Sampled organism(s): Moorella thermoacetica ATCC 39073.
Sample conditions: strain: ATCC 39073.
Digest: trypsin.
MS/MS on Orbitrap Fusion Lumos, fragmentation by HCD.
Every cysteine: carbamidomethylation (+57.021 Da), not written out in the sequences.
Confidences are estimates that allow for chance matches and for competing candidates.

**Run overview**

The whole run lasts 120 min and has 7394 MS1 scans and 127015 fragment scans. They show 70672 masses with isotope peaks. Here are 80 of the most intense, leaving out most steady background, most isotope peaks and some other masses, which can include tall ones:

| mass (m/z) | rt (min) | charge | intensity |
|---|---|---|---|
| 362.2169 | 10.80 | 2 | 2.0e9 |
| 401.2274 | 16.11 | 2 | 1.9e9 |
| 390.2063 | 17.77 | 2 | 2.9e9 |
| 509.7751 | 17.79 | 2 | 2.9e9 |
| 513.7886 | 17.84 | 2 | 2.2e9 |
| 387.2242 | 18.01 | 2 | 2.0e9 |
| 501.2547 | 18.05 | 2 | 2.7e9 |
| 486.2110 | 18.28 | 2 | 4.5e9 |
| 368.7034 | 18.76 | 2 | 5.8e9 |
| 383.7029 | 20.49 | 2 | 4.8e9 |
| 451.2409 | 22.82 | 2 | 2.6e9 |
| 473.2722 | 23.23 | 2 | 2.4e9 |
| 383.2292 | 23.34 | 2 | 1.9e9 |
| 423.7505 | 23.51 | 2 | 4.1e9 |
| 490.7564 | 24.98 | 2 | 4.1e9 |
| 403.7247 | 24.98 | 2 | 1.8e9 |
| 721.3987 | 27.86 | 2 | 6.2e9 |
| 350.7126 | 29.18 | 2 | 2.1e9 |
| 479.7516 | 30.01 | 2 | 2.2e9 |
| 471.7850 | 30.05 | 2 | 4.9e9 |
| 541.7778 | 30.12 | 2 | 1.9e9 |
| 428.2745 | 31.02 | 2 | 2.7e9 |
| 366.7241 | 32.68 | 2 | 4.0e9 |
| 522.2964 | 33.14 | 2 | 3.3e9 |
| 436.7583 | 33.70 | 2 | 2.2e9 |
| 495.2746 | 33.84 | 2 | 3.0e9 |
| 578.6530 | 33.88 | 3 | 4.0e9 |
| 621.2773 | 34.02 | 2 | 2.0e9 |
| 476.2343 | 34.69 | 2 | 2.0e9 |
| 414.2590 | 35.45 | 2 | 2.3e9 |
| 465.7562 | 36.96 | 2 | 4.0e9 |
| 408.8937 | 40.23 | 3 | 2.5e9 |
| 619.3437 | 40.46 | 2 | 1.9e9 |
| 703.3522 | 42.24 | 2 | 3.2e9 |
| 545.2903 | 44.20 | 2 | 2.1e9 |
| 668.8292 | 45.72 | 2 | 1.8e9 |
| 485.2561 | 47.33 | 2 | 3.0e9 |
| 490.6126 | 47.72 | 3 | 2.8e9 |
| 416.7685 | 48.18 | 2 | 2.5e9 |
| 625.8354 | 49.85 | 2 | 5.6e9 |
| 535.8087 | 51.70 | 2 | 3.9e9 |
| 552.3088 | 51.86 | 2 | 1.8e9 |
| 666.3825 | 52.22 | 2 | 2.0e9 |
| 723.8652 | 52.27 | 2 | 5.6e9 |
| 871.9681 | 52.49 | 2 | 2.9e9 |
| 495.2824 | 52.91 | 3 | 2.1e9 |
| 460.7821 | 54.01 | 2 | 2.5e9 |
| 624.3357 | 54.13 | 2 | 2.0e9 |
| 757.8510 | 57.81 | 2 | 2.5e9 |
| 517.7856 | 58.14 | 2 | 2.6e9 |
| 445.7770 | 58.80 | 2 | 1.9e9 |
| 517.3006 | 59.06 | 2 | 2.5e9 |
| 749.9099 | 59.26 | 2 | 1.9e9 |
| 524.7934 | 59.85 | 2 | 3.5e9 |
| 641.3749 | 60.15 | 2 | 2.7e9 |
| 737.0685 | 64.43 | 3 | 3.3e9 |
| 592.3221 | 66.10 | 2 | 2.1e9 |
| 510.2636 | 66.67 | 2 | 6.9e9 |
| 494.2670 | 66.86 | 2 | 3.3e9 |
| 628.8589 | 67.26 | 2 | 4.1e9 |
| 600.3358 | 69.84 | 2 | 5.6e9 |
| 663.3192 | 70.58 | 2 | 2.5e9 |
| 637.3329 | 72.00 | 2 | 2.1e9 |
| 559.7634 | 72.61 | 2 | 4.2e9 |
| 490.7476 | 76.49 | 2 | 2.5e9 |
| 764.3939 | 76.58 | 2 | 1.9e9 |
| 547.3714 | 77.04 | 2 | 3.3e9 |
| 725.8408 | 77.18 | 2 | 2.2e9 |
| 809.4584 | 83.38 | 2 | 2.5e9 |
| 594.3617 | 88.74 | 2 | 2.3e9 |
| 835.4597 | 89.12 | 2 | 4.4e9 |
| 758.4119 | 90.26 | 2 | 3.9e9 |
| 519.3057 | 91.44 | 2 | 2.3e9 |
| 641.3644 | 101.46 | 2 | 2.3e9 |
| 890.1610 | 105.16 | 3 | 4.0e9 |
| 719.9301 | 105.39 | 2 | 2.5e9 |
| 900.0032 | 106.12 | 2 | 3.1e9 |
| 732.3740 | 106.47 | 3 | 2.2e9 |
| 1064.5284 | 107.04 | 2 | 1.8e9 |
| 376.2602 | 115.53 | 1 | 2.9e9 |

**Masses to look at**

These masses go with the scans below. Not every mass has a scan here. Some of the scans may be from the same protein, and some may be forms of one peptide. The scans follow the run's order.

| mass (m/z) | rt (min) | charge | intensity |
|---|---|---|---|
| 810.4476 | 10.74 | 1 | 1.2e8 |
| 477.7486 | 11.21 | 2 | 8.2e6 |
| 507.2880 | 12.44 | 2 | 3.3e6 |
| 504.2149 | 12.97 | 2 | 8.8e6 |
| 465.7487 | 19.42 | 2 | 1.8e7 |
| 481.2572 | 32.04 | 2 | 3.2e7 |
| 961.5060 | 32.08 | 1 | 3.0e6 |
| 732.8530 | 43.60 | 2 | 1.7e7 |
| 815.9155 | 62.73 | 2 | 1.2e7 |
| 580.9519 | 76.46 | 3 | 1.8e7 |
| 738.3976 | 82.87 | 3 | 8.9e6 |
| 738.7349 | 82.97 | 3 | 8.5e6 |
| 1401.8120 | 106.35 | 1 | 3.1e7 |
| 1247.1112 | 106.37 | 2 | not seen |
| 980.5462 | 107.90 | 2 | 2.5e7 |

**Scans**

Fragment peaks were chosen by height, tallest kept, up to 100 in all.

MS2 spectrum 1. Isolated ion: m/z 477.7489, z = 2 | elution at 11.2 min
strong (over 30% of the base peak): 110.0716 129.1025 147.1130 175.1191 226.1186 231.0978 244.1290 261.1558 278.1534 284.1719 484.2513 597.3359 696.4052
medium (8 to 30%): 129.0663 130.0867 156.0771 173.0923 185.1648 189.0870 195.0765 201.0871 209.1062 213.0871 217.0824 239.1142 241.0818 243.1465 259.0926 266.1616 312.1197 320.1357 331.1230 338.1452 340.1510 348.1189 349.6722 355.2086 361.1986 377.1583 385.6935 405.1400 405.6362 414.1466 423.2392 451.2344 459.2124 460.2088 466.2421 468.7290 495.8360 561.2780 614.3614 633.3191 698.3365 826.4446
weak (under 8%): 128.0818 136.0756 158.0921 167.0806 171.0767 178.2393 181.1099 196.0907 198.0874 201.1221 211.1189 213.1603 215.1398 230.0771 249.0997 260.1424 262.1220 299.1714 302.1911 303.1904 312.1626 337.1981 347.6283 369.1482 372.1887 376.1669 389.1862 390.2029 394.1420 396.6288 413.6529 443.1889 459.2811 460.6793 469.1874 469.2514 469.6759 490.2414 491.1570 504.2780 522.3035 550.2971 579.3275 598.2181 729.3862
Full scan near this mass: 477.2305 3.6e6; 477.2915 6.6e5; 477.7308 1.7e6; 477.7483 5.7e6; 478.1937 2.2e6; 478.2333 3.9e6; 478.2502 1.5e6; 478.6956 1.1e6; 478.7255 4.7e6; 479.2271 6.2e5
Suggested sequence: EEVIEAHK (confidence 99%)
Fragment ions: 147.1130 y(1) | 284.1719 y(2) | 355.2086 y(3) | 484.2513 y(4) | 597.3359 y(5) | 299.1714 y(5)(2+) | 696.4052 y(6) | 259.0926 b(2) | 129.1025 y(1)-H2O | 130.0867 y(1)-NH3 | 266.1616 y(2)-H2O | 337.1981 y(3)-H2O | 466.2421 y(4)-H2O | 579.3275 y(5)-H2O | 241.0818 b(2)-H2O | 340.1510 b(3)-H2O | 231.0978 a(2) | 320.1357 internal EAH-H2O | 338.1452 internal EAH | 110.0716 imm. H

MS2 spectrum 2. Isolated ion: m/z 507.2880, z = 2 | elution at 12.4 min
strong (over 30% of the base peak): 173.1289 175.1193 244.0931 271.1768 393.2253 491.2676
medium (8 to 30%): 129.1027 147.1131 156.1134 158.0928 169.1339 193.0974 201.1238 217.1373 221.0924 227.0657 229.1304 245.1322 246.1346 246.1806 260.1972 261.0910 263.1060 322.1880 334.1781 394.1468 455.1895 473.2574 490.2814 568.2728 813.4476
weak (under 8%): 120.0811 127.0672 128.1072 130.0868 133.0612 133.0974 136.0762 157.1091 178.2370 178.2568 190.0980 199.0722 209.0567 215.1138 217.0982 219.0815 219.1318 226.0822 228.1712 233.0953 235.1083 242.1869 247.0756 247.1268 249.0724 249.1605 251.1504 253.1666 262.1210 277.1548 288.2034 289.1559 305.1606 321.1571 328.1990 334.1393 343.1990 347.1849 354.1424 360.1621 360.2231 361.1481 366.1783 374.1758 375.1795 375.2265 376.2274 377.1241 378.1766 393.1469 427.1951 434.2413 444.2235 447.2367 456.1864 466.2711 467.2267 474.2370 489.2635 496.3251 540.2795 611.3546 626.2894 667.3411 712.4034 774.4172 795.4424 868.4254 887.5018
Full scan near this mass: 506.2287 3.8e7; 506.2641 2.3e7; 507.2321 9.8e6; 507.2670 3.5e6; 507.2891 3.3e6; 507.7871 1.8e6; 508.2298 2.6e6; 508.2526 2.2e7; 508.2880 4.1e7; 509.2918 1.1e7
Suggested sequence: TVTTDHIVK (confidence 90%)
Fragment ions: 147.1131 y(1) | 246.1806 y(2) | 496.3251 y(4) | 611.3546 y(5) | 712.4034 y(6) | 813.4476 y(7) | 201.1238 b(2) | 129.1027 y(1)-H2O | 130.0868 y(1)-NH3 | 228.1712 y(2)-H2O | 795.4424 y(7)-H2O | 173.1289 a(2)

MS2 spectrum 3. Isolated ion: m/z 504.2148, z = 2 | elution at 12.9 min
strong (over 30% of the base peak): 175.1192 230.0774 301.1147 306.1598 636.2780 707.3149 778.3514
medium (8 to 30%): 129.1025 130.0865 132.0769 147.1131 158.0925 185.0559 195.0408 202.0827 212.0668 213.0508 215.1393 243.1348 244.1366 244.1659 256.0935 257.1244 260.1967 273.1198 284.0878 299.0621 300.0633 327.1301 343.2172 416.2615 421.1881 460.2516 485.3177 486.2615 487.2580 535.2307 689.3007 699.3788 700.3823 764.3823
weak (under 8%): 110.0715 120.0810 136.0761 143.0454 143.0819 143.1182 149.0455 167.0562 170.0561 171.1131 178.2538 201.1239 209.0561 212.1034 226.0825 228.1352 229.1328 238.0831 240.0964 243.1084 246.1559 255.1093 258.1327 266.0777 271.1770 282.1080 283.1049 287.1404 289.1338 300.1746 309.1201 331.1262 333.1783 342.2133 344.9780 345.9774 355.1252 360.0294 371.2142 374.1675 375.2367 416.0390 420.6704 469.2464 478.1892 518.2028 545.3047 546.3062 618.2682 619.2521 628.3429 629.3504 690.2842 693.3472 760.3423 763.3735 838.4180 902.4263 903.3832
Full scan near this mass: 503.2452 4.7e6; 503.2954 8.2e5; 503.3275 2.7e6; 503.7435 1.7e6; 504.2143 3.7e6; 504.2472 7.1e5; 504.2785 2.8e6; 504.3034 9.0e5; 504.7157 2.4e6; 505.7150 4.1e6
Suggested sequence: DNAATNDMR (confidence 99%)
Fragment ions: 175.1192 y(1) | 306.1598 y(2) | 421.1881 y(3) | 535.2307 y(4) | 636.2780 y(5) | 707.3149 y(6) | 778.3514 y(7) | 230.0774 b(2) | 301.1147 b(3) | 158.0925 y(1)-NH3 | 289.1338 y(2)-NH3 | 518.2028 y(4)-NH3 | 618.2682 y(5)-H2O | 619.2521 y(5)-NH3 | 689.3007 y(6)-H2O | 690.2842 y(6)-NH3 | 760.3423 y(7)-H2O | 212.0668 b(2)-H2O | 213.0508 b(2)-NH3 | 283.1049 b(3)-H2O | 284.0878 b(3)-NH3 | 355.1252 b(4)-NH3 | 202.0827 a(2) | 273.1198 a(3) | 143.0819 internal AA | 257.1244 internal NAA | 331.1262 internal TND

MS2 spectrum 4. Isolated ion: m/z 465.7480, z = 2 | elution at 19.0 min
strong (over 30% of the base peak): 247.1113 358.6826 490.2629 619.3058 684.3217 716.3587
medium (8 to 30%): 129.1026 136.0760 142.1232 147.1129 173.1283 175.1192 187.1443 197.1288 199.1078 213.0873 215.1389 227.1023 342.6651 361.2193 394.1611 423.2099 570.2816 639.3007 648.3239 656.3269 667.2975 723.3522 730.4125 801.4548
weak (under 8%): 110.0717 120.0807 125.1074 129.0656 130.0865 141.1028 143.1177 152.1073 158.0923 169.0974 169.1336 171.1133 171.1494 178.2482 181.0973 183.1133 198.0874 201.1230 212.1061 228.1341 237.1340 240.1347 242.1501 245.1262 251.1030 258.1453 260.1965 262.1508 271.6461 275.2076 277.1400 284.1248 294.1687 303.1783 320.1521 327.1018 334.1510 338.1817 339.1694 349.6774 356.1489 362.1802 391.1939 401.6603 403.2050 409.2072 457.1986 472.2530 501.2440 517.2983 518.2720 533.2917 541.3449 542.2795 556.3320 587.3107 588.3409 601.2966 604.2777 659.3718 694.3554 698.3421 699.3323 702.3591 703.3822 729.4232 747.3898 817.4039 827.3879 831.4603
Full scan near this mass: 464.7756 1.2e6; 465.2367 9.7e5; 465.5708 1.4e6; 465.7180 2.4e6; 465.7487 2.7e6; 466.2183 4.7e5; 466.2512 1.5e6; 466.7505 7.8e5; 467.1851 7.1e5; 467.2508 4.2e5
Suggested sequence: LTPEEVSR (confidence 99%)
Fragment ions: 175.1192 y(1) | 262.1508 y(2) | 361.2193 y(3) | 490.2629 y(4) | 619.3058 y(5) | 716.3587 y(6) | 358.6826 y(6)(2+) | 817.4039 y(7) | 409.2072 y(7)(2+) | 215.1389 b(2) | 570.2816 b(5) | 158.0923 y(1)-NH3 | 245.1262 y(2)-NH3 | 472.2530 y(4)-H2O | 601.2966 y(5)-H2O | 698.3421 y(6)-H2O | 699.3323 y(6)-NH3 | 349.6774 y(6)-H2O(2+) | 197.1288 b(2)-H2O | 187.1443 a(2) | 542.2795 a(5) | 171.1133 internal TP-CO | 181.0973 internal TP-H2O | 199.1078 internal TP | 227.1023 internal PE | 356.1489 internal PEE

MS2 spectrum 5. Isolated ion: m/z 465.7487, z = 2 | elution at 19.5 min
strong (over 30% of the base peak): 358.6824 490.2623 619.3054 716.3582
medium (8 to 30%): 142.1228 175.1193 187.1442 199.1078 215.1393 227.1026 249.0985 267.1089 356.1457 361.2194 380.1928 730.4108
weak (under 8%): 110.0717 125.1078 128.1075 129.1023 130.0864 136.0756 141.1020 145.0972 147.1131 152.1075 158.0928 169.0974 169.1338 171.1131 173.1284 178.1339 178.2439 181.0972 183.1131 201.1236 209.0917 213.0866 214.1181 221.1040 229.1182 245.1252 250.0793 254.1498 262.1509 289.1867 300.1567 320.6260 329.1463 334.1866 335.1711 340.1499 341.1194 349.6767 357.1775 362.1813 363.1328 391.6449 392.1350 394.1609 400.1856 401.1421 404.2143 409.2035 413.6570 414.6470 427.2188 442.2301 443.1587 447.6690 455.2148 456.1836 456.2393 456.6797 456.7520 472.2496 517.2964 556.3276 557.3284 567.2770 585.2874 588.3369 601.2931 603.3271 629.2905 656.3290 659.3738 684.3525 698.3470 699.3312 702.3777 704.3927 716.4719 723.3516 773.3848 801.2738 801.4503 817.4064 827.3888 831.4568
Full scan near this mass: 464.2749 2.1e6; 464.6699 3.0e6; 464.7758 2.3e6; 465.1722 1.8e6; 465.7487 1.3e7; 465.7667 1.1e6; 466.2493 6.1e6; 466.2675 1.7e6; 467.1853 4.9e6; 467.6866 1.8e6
The same precursor as scan 4 and at about the same time. The peaks in common include scan 4's y(2), y(3), y(4), y(5), y(6), y(6)(2+), y(7) and y(7)(2+).
Suggested sequence: LTPEEVSR (confidence 99%)
Fragment ions: 175.1193 y(1) | 262.1509 y(2) | 361.2194 y(3) | 490.2623 y(4) | 619.3054 y(5) | 716.3582 y(6) | 358.6824 y(6)(2+) | 817.4064 y(7) | 409.2035 y(7)(2+) | 215.1393 b(2) | 158.0928 y(1)-NH3 | 245.1252 y(2)-NH3 | 472.2496 y(4)-H2O | 601.2931 y(5)-H2O | 698.3470 y(6)-H2O | 699.3312 y(6)-NH3 | 349.6767 y(6)-H2O(2+) | 187.1442 a(2) | 171.1131 internal TP-CO | 181.0972 internal TP-H2O | 199.1078 internal TP | 201.1236 internal EV-CO | 209.0917 internal PE-H2O | 227.1026 internal PE | 229.1182 internal EV | 356.1457 internal PEE | 455.2148 internal PEEV

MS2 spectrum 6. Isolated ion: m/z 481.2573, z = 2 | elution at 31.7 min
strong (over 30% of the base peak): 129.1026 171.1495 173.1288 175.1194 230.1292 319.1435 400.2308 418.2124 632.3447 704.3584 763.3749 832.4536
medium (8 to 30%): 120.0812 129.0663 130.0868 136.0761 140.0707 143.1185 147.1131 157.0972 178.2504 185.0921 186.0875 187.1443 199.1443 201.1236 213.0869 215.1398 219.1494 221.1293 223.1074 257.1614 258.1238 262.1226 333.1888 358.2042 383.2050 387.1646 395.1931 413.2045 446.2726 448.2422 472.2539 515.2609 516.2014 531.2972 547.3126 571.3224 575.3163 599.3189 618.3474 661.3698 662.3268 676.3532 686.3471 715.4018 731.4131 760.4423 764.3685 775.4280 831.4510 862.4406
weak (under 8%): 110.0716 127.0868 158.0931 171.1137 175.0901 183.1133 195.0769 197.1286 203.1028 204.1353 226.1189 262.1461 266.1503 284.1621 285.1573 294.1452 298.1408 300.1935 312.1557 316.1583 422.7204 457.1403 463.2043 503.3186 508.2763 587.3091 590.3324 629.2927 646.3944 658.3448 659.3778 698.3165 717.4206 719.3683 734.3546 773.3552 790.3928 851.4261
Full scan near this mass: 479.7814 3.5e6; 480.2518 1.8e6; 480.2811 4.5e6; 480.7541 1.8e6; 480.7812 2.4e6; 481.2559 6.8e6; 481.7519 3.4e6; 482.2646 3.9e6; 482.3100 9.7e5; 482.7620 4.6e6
Suggested sequence: VVTFDPQR (confidence 99%)
Fragment ions: 175.1194 y(1) | 400.2308 y(3) | 515.2609 y(4) | 662.3268 y(5) | 763.3749 y(6) | 862.4406 y(7) | 199.1443 b(2) | 300.1935 b(3) | 158.0931 y(1)-NH3 | 383.2050 y(3)-NH3 | 422.7204 y(7)-H2O(2+) | 171.1495 a(2) | 472.2539 prec-H2O(2+) | 120.0812 imm. F

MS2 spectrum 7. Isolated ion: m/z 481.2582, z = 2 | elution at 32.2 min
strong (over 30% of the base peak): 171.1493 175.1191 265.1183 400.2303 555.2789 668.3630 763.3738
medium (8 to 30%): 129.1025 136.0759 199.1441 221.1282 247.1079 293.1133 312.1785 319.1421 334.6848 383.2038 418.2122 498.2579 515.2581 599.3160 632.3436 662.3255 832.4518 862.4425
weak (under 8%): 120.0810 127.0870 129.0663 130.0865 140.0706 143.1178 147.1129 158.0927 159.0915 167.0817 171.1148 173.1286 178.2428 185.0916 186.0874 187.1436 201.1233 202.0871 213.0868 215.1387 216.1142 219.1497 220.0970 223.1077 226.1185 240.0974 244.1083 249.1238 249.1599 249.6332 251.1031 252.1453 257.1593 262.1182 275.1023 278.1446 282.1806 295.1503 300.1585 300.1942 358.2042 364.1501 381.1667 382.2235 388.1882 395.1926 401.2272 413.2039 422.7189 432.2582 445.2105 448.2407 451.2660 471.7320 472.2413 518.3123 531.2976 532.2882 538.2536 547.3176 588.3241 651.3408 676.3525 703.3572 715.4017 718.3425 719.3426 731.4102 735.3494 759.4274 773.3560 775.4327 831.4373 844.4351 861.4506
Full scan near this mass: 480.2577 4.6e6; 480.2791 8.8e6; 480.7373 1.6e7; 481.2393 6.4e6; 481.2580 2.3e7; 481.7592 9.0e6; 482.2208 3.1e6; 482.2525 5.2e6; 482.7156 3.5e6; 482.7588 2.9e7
Same precursor as scan 6 and at about the same time. Shared peaks include scan 6's b(2), b(3), y(1), y(3), y(4), y(5), y(6) and y(7).
Suggested sequence: VVTFDPQR (confidence 99%)
Fragment ions: 175.1191 y(1) | 400.2303 y(3) | 515.2581 y(4) | 662.3255 y(5) | 763.3738 y(6) | 862.4425 y(7) | 199.1441 b(2) | 300.1942 b(3) | 158.0927 y(1)-NH3 | 383.2038 y(3)-NH3 | 249.1238 y(4)-H2O(2+) | 844.4351 y(7)-H2O | 422.7189 y(7)-H2O(2+) | 282.1806 b(3)-H2O | 171.1493 a(2) | 364.1501 internal TFD | 120.0810 imm. F

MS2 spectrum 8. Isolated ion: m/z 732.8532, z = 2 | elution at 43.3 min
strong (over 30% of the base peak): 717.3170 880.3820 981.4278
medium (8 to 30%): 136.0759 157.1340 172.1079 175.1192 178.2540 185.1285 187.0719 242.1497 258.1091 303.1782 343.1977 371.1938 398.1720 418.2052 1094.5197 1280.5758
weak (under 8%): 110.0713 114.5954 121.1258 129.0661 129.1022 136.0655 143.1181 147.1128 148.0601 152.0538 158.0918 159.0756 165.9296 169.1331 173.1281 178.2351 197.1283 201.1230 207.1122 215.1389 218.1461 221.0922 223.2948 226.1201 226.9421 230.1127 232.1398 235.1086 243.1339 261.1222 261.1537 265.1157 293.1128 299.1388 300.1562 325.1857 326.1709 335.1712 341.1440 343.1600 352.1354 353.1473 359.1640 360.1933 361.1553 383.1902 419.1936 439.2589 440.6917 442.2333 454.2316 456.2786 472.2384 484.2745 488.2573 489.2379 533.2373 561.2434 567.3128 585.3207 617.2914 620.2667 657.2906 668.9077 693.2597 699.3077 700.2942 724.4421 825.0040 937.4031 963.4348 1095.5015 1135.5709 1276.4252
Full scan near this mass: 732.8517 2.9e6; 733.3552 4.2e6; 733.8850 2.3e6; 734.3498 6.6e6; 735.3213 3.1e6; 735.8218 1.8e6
Suggested sequence: LAGEITYPSDDAGR (confidence 99%)
Fragment ions: 175.1192 y(1) | 232.1398 y(2) | 303.1782 y(3) | 418.2052 y(4) | 533.2373 y(5) | 620.2667 y(6) | 717.3170 y(7) | 359.1640 y(7)(2+) | 880.3820 y(8) | 440.6917 y(8)(2+) | 981.4278 y(9) | 1094.5197 y(10) | 1280.5758 y(12) | 185.1285 b(2) | 242.1497 b(3) | 371.1938 b(4) | 484.2745 b(5) | 585.3207 b(6) | 158.0918 y(1)-NH3 | 699.3077 y(7)-H2O | 700.2942 y(7)-NH3 | 567.3128 b(6)-H2O | 157.1340 a(2) | 343.1977 a(4) | 456.2786 a(5) | 129.0661 internal AG | 159.0756 internal GE-CO | 187.0719 internal GE | 197.1283 internal IT-H2O | 215.1389 internal IT | 243.1339 internal EI | 258.1091 internal AGE | 261.1222 internal YP | 300.1562 internal GEI | 136.0759 imm. Y

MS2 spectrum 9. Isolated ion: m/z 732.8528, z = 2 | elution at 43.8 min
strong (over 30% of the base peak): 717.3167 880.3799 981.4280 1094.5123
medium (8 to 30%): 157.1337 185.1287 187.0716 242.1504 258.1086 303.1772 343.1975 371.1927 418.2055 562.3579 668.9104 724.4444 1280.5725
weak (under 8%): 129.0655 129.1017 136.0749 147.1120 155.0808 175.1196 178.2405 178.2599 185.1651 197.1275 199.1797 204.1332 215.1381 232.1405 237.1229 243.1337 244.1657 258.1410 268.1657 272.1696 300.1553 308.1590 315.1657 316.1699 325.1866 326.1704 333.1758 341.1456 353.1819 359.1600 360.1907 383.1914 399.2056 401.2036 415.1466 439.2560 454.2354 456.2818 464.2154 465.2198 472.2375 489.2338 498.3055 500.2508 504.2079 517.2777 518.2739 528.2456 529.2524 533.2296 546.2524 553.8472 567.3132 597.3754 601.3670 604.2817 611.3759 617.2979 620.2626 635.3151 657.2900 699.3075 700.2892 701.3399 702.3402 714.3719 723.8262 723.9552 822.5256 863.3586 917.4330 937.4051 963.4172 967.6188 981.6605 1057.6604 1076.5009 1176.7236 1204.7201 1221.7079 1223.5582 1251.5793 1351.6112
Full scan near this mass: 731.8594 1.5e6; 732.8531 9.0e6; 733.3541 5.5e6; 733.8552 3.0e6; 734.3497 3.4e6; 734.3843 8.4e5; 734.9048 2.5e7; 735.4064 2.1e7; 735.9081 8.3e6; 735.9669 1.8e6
Same precursor as scan 8. The peaks in common include that scan's y(5), y(6), y(7), y(7)(2+), y(8), y(9), y(10) and y(12).
Suggested sequence: LAGEITYPSDDAGR (confidence 99%)
Fragment ions: 175.1196 y(1) | 232.1405 y(2) | 303.1772 y(3) | 418.2055 y(4) | 533.2296 y(5) | 620.2626 y(6) | 717.3167 y(7) | 359.1600 y(7)(2+) | 880.3799 y(8) | 981.4280 y(9) | 1094.5123 y(10) | 1223.5582 y(11) | 1280.5725 y(12) | 1351.6112 y(13) | 185.1287 b(2) | 242.1504 b(3) | 371.1927 b(4) | 699.3075 y(7)-H2O | 700.2892 y(7)-NH3 | 863.3586 y(8)-NH3 | 963.4172 y(9)-H2O | 1076.5009 y(10)-H2O | 353.1819 b(4)-H2O | 567.3132 b(6)-H2O | 157.1337 a(2) | 343.1975 a(4) | 129.0655 internal AG | 187.0716 internal GE | 197.1275 internal IT-H2O | 215.1381 internal IT | 243.1337 internal EI | 258.1086 internal AGE | 300.1553 internal GEI | 401.2036 internal GEIT | 415.1466 internal PSDD | 136.0749 imm. Y

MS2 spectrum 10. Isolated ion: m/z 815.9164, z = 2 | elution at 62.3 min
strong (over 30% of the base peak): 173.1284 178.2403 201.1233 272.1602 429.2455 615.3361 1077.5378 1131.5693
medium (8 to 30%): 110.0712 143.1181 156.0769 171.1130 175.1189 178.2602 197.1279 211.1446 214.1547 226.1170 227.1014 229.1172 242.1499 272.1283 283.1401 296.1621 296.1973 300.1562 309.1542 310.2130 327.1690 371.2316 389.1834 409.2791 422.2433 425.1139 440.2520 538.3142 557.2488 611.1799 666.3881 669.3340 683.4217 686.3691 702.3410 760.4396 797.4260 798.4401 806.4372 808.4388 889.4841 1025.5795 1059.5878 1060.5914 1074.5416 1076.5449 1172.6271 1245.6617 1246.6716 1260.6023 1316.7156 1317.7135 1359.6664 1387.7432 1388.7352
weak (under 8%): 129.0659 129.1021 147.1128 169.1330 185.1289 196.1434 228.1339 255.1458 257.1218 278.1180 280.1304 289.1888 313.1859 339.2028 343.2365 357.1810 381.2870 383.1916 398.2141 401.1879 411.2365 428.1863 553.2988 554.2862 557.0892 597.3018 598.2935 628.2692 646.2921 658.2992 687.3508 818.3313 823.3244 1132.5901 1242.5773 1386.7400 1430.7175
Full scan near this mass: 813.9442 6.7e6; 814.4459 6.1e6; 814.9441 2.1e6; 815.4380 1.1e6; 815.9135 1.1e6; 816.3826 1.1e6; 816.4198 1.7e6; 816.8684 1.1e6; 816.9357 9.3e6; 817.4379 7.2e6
Suggested sequence: TVAVEGPYQAWPGQK (confidence 99%)
Fragment ions: 147.1128 y(1) | 429.2455 y(4) | 615.3361 y(5) | 686.3691 y(6) | 1074.5416 y(9) | 1131.5693 y(10) | 1260.6023 y(11) | 1359.6664 y(12) | 1430.7175 y(13) | 201.1233 b(2) | 272.1602 b(3) | 371.2316 b(4) | 129.1021 y(1)-H2O | 411.2365 y(4)-H2O | 598.2935 y(5)-NH3 | 669.3340 y(6)-NH3 | 1242.5773 y(11)-H2O | 173.1284 a(2) | 343.2365 a(4) | 283.1401 internal PGQ | 300.1562 internal AVE | 357.1810 internal AVEG | 383.1916 internal VEGP | 389.1834 internal PYQ

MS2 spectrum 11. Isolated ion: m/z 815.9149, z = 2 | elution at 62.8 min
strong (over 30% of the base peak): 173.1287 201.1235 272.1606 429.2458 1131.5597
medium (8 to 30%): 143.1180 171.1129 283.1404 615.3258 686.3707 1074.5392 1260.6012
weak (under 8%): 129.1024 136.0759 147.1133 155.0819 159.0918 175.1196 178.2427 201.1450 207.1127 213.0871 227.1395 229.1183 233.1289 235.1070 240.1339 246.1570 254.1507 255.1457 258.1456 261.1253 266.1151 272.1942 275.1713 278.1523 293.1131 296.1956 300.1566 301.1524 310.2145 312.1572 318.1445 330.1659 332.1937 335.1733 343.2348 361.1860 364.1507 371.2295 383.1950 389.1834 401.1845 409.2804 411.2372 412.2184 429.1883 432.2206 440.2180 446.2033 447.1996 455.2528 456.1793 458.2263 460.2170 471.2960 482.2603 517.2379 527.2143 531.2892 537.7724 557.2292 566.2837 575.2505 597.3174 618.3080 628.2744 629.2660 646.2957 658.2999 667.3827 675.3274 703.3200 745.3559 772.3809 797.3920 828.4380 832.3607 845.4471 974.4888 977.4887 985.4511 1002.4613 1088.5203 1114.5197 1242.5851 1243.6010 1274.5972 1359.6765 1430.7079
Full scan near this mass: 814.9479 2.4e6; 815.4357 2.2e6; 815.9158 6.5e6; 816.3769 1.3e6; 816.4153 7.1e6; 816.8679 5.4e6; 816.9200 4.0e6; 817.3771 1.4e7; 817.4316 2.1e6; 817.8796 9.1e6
The same precursor as scan 10. The peaks in common include that scan's y(1), y(4), y(5), y(9), y(10), y(11), y(12) and y(13).
Suggested sequence: TVAVEGPYQAWPGQK (confidence 99%)
Fragment ions: 147.1133 y(1) | 275.1713 y(2) | 332.1937 y(3) | 429.2458 y(4) | 615.3258 y(5) | 977.4887 y(8) | 1074.5392 y(9) | 537.7724 y(9)(2+) | 1131.5597 y(10) | 566.2837 y(10)(2+) | 1260.6012 y(11) | 1359.6765 y(12) | 1430.7079 y(13) | 201.1235 b(2) | 272.1606 b(3) | 371.2295 b(4) | 129.1024 y(1)-H2O | 258.1456 y(2)-NH3 | 411.2372 y(4)-H2O | 412.2184 y(4)-NH3 | 797.3920 y(7)-NH3 | 1242.5851 y(11)-H2O | 254.1507 b(3)-H2O | 482.2603 b(5)-H2O | 173.1287 a(2) | 343.2348 a(4) | 143.1180 internal VA-CO | 155.0819 internal GP | 171.1129 internal VA | 229.1183 internal VE | 233.1289 internal PY-CO | 261.1253 internal PY | 283.1404 internal PGQ | 300.1566 internal AVE | 318.1445 internal GPY | 383.1950 internal VEGP | 389.1834 internal PYQ | 446.2033 internal GPYQ | 460.2170 internal PYQA | 646.2957 internal PYQAW | 136.0759 imm. Y | 159.0918 imm. W
Likely also present: DGWGENENTVVADAR/2 at m/z 816.87, with 175.1196 y(1) | 246.1570 y(2) | 361.1860 y(3) | 432.2206 y(4) | 531.2892 y(5) | 845.4471 y(8) | 974.4888 y(9) | 1274.5972 y(12)

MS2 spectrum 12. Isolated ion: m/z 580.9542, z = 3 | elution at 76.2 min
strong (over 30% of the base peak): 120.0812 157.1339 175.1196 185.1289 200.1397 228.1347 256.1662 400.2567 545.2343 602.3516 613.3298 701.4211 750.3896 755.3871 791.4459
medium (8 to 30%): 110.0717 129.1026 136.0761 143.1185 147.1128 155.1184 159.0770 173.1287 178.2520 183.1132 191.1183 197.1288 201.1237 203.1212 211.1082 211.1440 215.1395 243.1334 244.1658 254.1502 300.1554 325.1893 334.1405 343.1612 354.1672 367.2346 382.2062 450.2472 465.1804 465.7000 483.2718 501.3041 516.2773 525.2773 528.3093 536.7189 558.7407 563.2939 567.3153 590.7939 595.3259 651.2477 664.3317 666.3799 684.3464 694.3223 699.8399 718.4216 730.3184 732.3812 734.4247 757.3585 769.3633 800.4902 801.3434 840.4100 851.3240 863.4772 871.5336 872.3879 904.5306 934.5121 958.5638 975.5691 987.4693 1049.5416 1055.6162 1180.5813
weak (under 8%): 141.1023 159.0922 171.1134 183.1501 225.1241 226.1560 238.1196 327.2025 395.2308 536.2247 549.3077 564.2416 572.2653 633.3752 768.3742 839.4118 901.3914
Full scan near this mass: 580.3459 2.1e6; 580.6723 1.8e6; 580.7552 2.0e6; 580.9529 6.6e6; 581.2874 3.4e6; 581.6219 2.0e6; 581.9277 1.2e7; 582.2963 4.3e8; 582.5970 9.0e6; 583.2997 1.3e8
Suggested sequence: NLDAFMDAIHPGGGTPK (confidence 99%)
Fragment ions: 147.1128 y(1) | 244.1658 y(2) | 516.2773 y(6) | 613.3298 y(7) | 750.3896 y(8) | 863.4772 y(9) | 934.5121 y(10) | 1049.5416 y(11) | 525.2773 y(11)(2+) | 1180.5813 y(12) | 590.7939 y(12)(2+) | 664.3317 y(13)(2+) | 699.8399 y(14)(2+) | 757.3585 y(15)(2+) | 228.1347 b(2) | 343.1612 b(3) | 129.1026 y(1)-H2O | 226.1560 y(2)-H2O | 327.2025 y(3)-H2O | 595.3259 y(7)-H2O | 732.3812 y(8)-H2O | 211.1082 b(2)-NH3 | 200.1397 a(2) | 300.1554 internal LDA | 334.1405 internal DAF | 465.1804 internal DAFM | 110.0717 imm. H | 120.0812 imm. F

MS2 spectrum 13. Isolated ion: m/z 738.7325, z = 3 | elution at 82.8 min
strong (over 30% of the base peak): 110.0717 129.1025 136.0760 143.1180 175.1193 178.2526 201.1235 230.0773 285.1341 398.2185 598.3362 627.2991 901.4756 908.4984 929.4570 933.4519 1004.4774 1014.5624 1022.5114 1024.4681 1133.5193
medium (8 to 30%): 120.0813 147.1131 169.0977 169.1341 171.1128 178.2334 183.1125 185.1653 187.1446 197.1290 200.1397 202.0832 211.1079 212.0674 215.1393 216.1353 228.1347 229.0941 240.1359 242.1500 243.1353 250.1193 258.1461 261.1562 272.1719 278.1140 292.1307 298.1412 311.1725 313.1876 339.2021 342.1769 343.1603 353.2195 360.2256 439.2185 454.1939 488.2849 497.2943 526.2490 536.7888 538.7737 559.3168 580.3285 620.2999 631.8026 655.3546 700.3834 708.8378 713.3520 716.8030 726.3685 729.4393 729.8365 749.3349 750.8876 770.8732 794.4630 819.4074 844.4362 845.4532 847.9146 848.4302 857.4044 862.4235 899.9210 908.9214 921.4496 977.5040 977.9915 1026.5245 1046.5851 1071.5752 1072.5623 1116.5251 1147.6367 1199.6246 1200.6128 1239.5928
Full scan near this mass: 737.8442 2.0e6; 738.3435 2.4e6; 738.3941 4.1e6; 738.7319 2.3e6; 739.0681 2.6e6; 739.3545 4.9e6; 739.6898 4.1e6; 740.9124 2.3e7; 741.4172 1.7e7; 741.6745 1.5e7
Suggested sequence: FHLVTPVNYQIGDGLAGAVNK with an M+1 precursor (confidence 99%)
Fragment ions: 147.1131 y(1) | 261.1562 y(2) | 360.2256 y(3) | 216.1353 y(4)(2+) | 488.2849 y(5) | 559.3168 y(6) | 729.4393 y(8) | 901.4756 y(10) | 1014.5624 y(11) | 285.1341 b(2) | 398.2185 b(3) | 497.2943 b(4) | 598.3362 b(5) | 794.4630 b(7) | 908.4984 b(8) | 1071.5752 b(9) | 1199.6246 b(10) | 129.1025 y(1)-H2O | 750.8876 y(15)-H2O(2+) | 580.3285 b(5)-H2O | 228.1347 internal GAV | 230.0773 internal GDG | 242.1500 internal GLA | 311.1725 internal PVN | 313.1876 internal LAGA | 342.1769 internal GAVN | 343.1603 internal IGDG | 110.0717 imm. H | 120.0813 imm. F | 136.0760 imm. Y

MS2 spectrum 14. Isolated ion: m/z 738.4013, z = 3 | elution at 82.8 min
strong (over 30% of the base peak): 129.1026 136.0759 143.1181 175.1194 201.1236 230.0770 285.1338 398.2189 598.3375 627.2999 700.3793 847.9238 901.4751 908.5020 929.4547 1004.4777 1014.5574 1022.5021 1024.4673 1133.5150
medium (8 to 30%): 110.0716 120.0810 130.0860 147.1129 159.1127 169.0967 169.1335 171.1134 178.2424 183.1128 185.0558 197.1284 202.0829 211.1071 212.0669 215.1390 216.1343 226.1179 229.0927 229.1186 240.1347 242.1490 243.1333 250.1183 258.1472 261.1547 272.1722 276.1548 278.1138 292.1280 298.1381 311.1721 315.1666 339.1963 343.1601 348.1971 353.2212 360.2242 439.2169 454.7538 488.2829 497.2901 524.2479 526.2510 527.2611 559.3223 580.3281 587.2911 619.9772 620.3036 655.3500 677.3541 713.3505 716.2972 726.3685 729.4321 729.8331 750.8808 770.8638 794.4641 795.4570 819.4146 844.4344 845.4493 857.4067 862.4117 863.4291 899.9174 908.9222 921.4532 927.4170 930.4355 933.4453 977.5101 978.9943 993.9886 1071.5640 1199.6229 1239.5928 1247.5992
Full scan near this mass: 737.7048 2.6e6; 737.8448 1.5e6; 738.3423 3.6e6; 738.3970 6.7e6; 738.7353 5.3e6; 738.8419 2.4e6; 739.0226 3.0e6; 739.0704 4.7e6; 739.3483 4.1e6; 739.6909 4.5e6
Suggested sequence: FHLVTPVNYQIGDGLAGAVNK (confidence 90%)
Fragment ions: 147.1129 y(1) | 261.1547 y(2) | 360.2242 y(3) | 216.1343 y(4)(2+) | 488.2829 y(5) | 559.3223 y(6) | 729.4321 y(8) | 901.4751 y(10) | 1014.5574 y(11) | 285.1338 b(2) | 398.2189 b(3) | 497.2901 b(4) | 598.3375 b(5) | 348.1971 b(6)(2+) | 794.4641 b(7) | 908.5020 b(8) | 454.7538 b(8)(2+) | 1071.5640 b(9) | 1199.6229 b(10) | 129.1026 y(1)-H2O | 130.0860 y(1)-NH3 | 580.3281 b(5)-H2O | 339.1963 b(6)-H2O(2+) | 819.4146 b(15)-NH3(2+) | 230.0770 internal GDG | 242.1490 internal GLA | 311.1721 internal PVN | 343.1601 internal IGDG | 110.0716 imm. H | 120.0810 imm. F | 136.0759 imm. Y
Likely also present: NNIEFMVTSYEK/2 at m/z 737.84, with 229.0927 b(2) | 276.1548 y(2) | 439.2169 y(3) | 526.2510 y(4) | 627.2999 y(5) | 726.3685 y(6) | 857.4067 y(7) | 1004.4777 y(8) | 1133.5150 y(9)

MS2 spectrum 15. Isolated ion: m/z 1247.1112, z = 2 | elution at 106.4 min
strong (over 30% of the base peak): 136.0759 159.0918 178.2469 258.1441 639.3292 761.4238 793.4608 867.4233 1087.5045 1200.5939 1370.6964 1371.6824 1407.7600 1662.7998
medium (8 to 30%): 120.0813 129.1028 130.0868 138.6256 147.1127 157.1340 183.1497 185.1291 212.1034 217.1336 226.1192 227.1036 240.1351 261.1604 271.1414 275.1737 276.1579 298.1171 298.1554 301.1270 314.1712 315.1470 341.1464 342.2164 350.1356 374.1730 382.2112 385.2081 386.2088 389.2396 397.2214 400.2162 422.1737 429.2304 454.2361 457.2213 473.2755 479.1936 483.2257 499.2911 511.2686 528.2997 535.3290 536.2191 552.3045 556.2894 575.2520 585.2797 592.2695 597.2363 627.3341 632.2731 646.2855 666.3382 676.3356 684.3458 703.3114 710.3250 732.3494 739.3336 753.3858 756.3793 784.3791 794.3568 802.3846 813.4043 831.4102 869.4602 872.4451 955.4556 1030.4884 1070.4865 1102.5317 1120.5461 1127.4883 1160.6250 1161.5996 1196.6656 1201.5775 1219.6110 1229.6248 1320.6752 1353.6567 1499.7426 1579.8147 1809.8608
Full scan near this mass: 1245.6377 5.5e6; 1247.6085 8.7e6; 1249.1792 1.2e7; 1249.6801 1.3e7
Suggested sequence: VGVGGWQFYEGLLGYNNSYIEK (confidence 99%)
Fragment ions: 147.1127 y(1) | 276.1579 y(2) | 389.2396 y(3) | 552.3045 y(4) | 639.3292 y(5) | 753.3858 y(6) | 867.4233 y(7) | 1030.4884 y(8) | 1087.5045 y(9) | 1200.5939 y(10) | 1370.6964 y(12) | 1499.7426 y(13) | 1662.7998 y(14) | 1809.8608 y(15) | 556.2894 b(6) | 684.3458 b(7) | 831.4102 b(8) | 130.0868 y(1)-NH3 | 258.1441 y(2)-H2O | 1070.4865 y(9)-NH3 | 1353.6567 y(12)-NH3 | 666.3382 b(7)-H2O | 813.4043 b(8)-H2O | 129.1028 a(2) | 271.1414 internal GVGG | 301.1270 internal GGW | 350.1356 internal YEG | 120.0813 imm. F | 136.0759 imm. Y | 159.0918 imm. W

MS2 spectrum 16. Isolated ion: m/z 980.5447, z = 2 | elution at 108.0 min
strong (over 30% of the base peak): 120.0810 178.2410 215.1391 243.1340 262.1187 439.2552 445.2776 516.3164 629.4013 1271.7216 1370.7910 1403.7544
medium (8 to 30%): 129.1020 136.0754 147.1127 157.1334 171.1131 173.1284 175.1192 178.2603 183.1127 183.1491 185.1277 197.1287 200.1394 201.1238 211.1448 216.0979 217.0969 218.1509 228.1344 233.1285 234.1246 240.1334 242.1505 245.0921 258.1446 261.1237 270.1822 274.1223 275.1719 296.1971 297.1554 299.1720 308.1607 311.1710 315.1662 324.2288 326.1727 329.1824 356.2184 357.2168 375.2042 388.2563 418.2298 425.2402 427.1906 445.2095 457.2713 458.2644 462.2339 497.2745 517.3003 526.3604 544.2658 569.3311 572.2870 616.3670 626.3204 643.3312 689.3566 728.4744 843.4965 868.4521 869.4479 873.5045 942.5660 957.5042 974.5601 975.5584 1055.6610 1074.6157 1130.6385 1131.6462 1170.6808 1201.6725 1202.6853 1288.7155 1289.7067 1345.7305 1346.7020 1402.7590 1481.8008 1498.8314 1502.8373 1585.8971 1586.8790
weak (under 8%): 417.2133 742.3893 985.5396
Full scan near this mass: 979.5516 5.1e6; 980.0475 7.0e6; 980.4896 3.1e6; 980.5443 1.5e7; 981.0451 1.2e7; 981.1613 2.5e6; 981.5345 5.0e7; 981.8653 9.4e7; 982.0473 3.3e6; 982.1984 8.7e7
Suggested sequence: FNLSQVTDLVDVLAGLQK (confidence 99%)
Fragment ions: 147.1127 y(1) | 275.1719 y(2) | 388.2563 y(3) | 445.2776 y(4) | 516.3164 y(5) | 629.4013 y(6) | 728.4744 y(7) | 843.4965 y(8) | 942.5660 y(9) | 1055.6610 y(10) | 1170.6808 y(11) | 1271.7216 y(12) | 1370.7910 y(13) | 1498.8314 y(14) | 1585.8971 y(15) | 262.1187 b(2) | 375.2042 b(3) | 462.2339 b(4) | 689.3566 b(6) | 129.1020 y(1)-H2O | 258.1446 y(2)-NH3 | 245.0921 b(2)-NH3 | 445.2095 b(4)-NH3 | 572.2870 b(5)-H2O | 234.1246 a(2) | 242.1505 internal LAG | 297.1554 internal NLS-H2O | 299.1720 internal GLQ | 311.1710 internal LSQ-H2O | 315.1662 internal NLS | 329.1824 internal LSQ | 120.0810 imm. F
Likely also present: IELTVGGSAGVTGTVVVAEAK/2 at m/z 979.55, with 218.1509 y(2) | 243.1340 b(2) | 356.2184 b(3) | 418.2298 y(4) | 517.3003 y(5) | 616.3670 y(6) | 873.5045 y(9) | 974.5601 y(10) | 1130.6385 y(12) | 1288.7155 y(14) | 1345.7305 y(15) | 1402.7590 y(16)

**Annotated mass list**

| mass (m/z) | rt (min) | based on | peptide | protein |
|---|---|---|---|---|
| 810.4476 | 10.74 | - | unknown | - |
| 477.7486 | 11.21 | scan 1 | EEVIEAHK | Uncharacterized protein (Q2RLQ1) |
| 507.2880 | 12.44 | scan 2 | TVTTDHIVK | Uncharacterized protein (Q2RLQ1) |
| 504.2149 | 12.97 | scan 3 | DNAATNDMR | Uncharacterized protein (Q2RLQ1) |
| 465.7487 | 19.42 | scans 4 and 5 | LTPEEVSR | Uncharacterized protein (Q2RLQ1) |
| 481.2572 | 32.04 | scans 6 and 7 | VVTFDPQR | Uncharacterized protein (Q2RLQ1) |
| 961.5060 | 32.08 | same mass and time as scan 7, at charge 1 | VVTFDPQR | Uncharacterized protein (Q2RLQ1) |
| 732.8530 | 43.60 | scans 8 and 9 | LAGEITYPSDDAGR | Uncharacterized protein (Q2RLQ1) |
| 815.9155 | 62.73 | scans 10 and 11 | TVAVEGPYQAWPGQK | Uncharacterized protein (Q2RLQ1) |
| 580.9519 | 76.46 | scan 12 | NLDAFMDAIHPGGGTPK | Uncharacterized protein (Q2RLQ1) |
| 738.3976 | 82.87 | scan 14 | FHLVTPVNYQIGDGLAGAVNK | Uncharacterized protein (Q2RLQ1) |
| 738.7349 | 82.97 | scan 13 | FHLVTPVNYQIGDGLAGAVNK with an M+1 precursor | Uncharacterized protein (Q2RLQ1) |
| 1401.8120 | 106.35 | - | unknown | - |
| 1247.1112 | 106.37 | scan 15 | VGVGGWQFYEGLLGYNNSYIEK | Uncharacterized protein (Q2RLQ1) |
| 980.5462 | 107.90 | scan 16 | FNLSQVTDLVDVLAGLQK | Uncharacterized protein (Q2RLQ1) |

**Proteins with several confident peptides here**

- Scans 1, 2, 3, 4, 5, 6, 7, 8, 9, 10, 11, 12, 13, 14, 15 and 16: 11 peptides of Uncharacterized protein (Moth_0304, Q2RLQ1). These scans cover residues 46-53, 79-122, 141-167, 177-198, 221-251 and 258-274 of its 393 residues.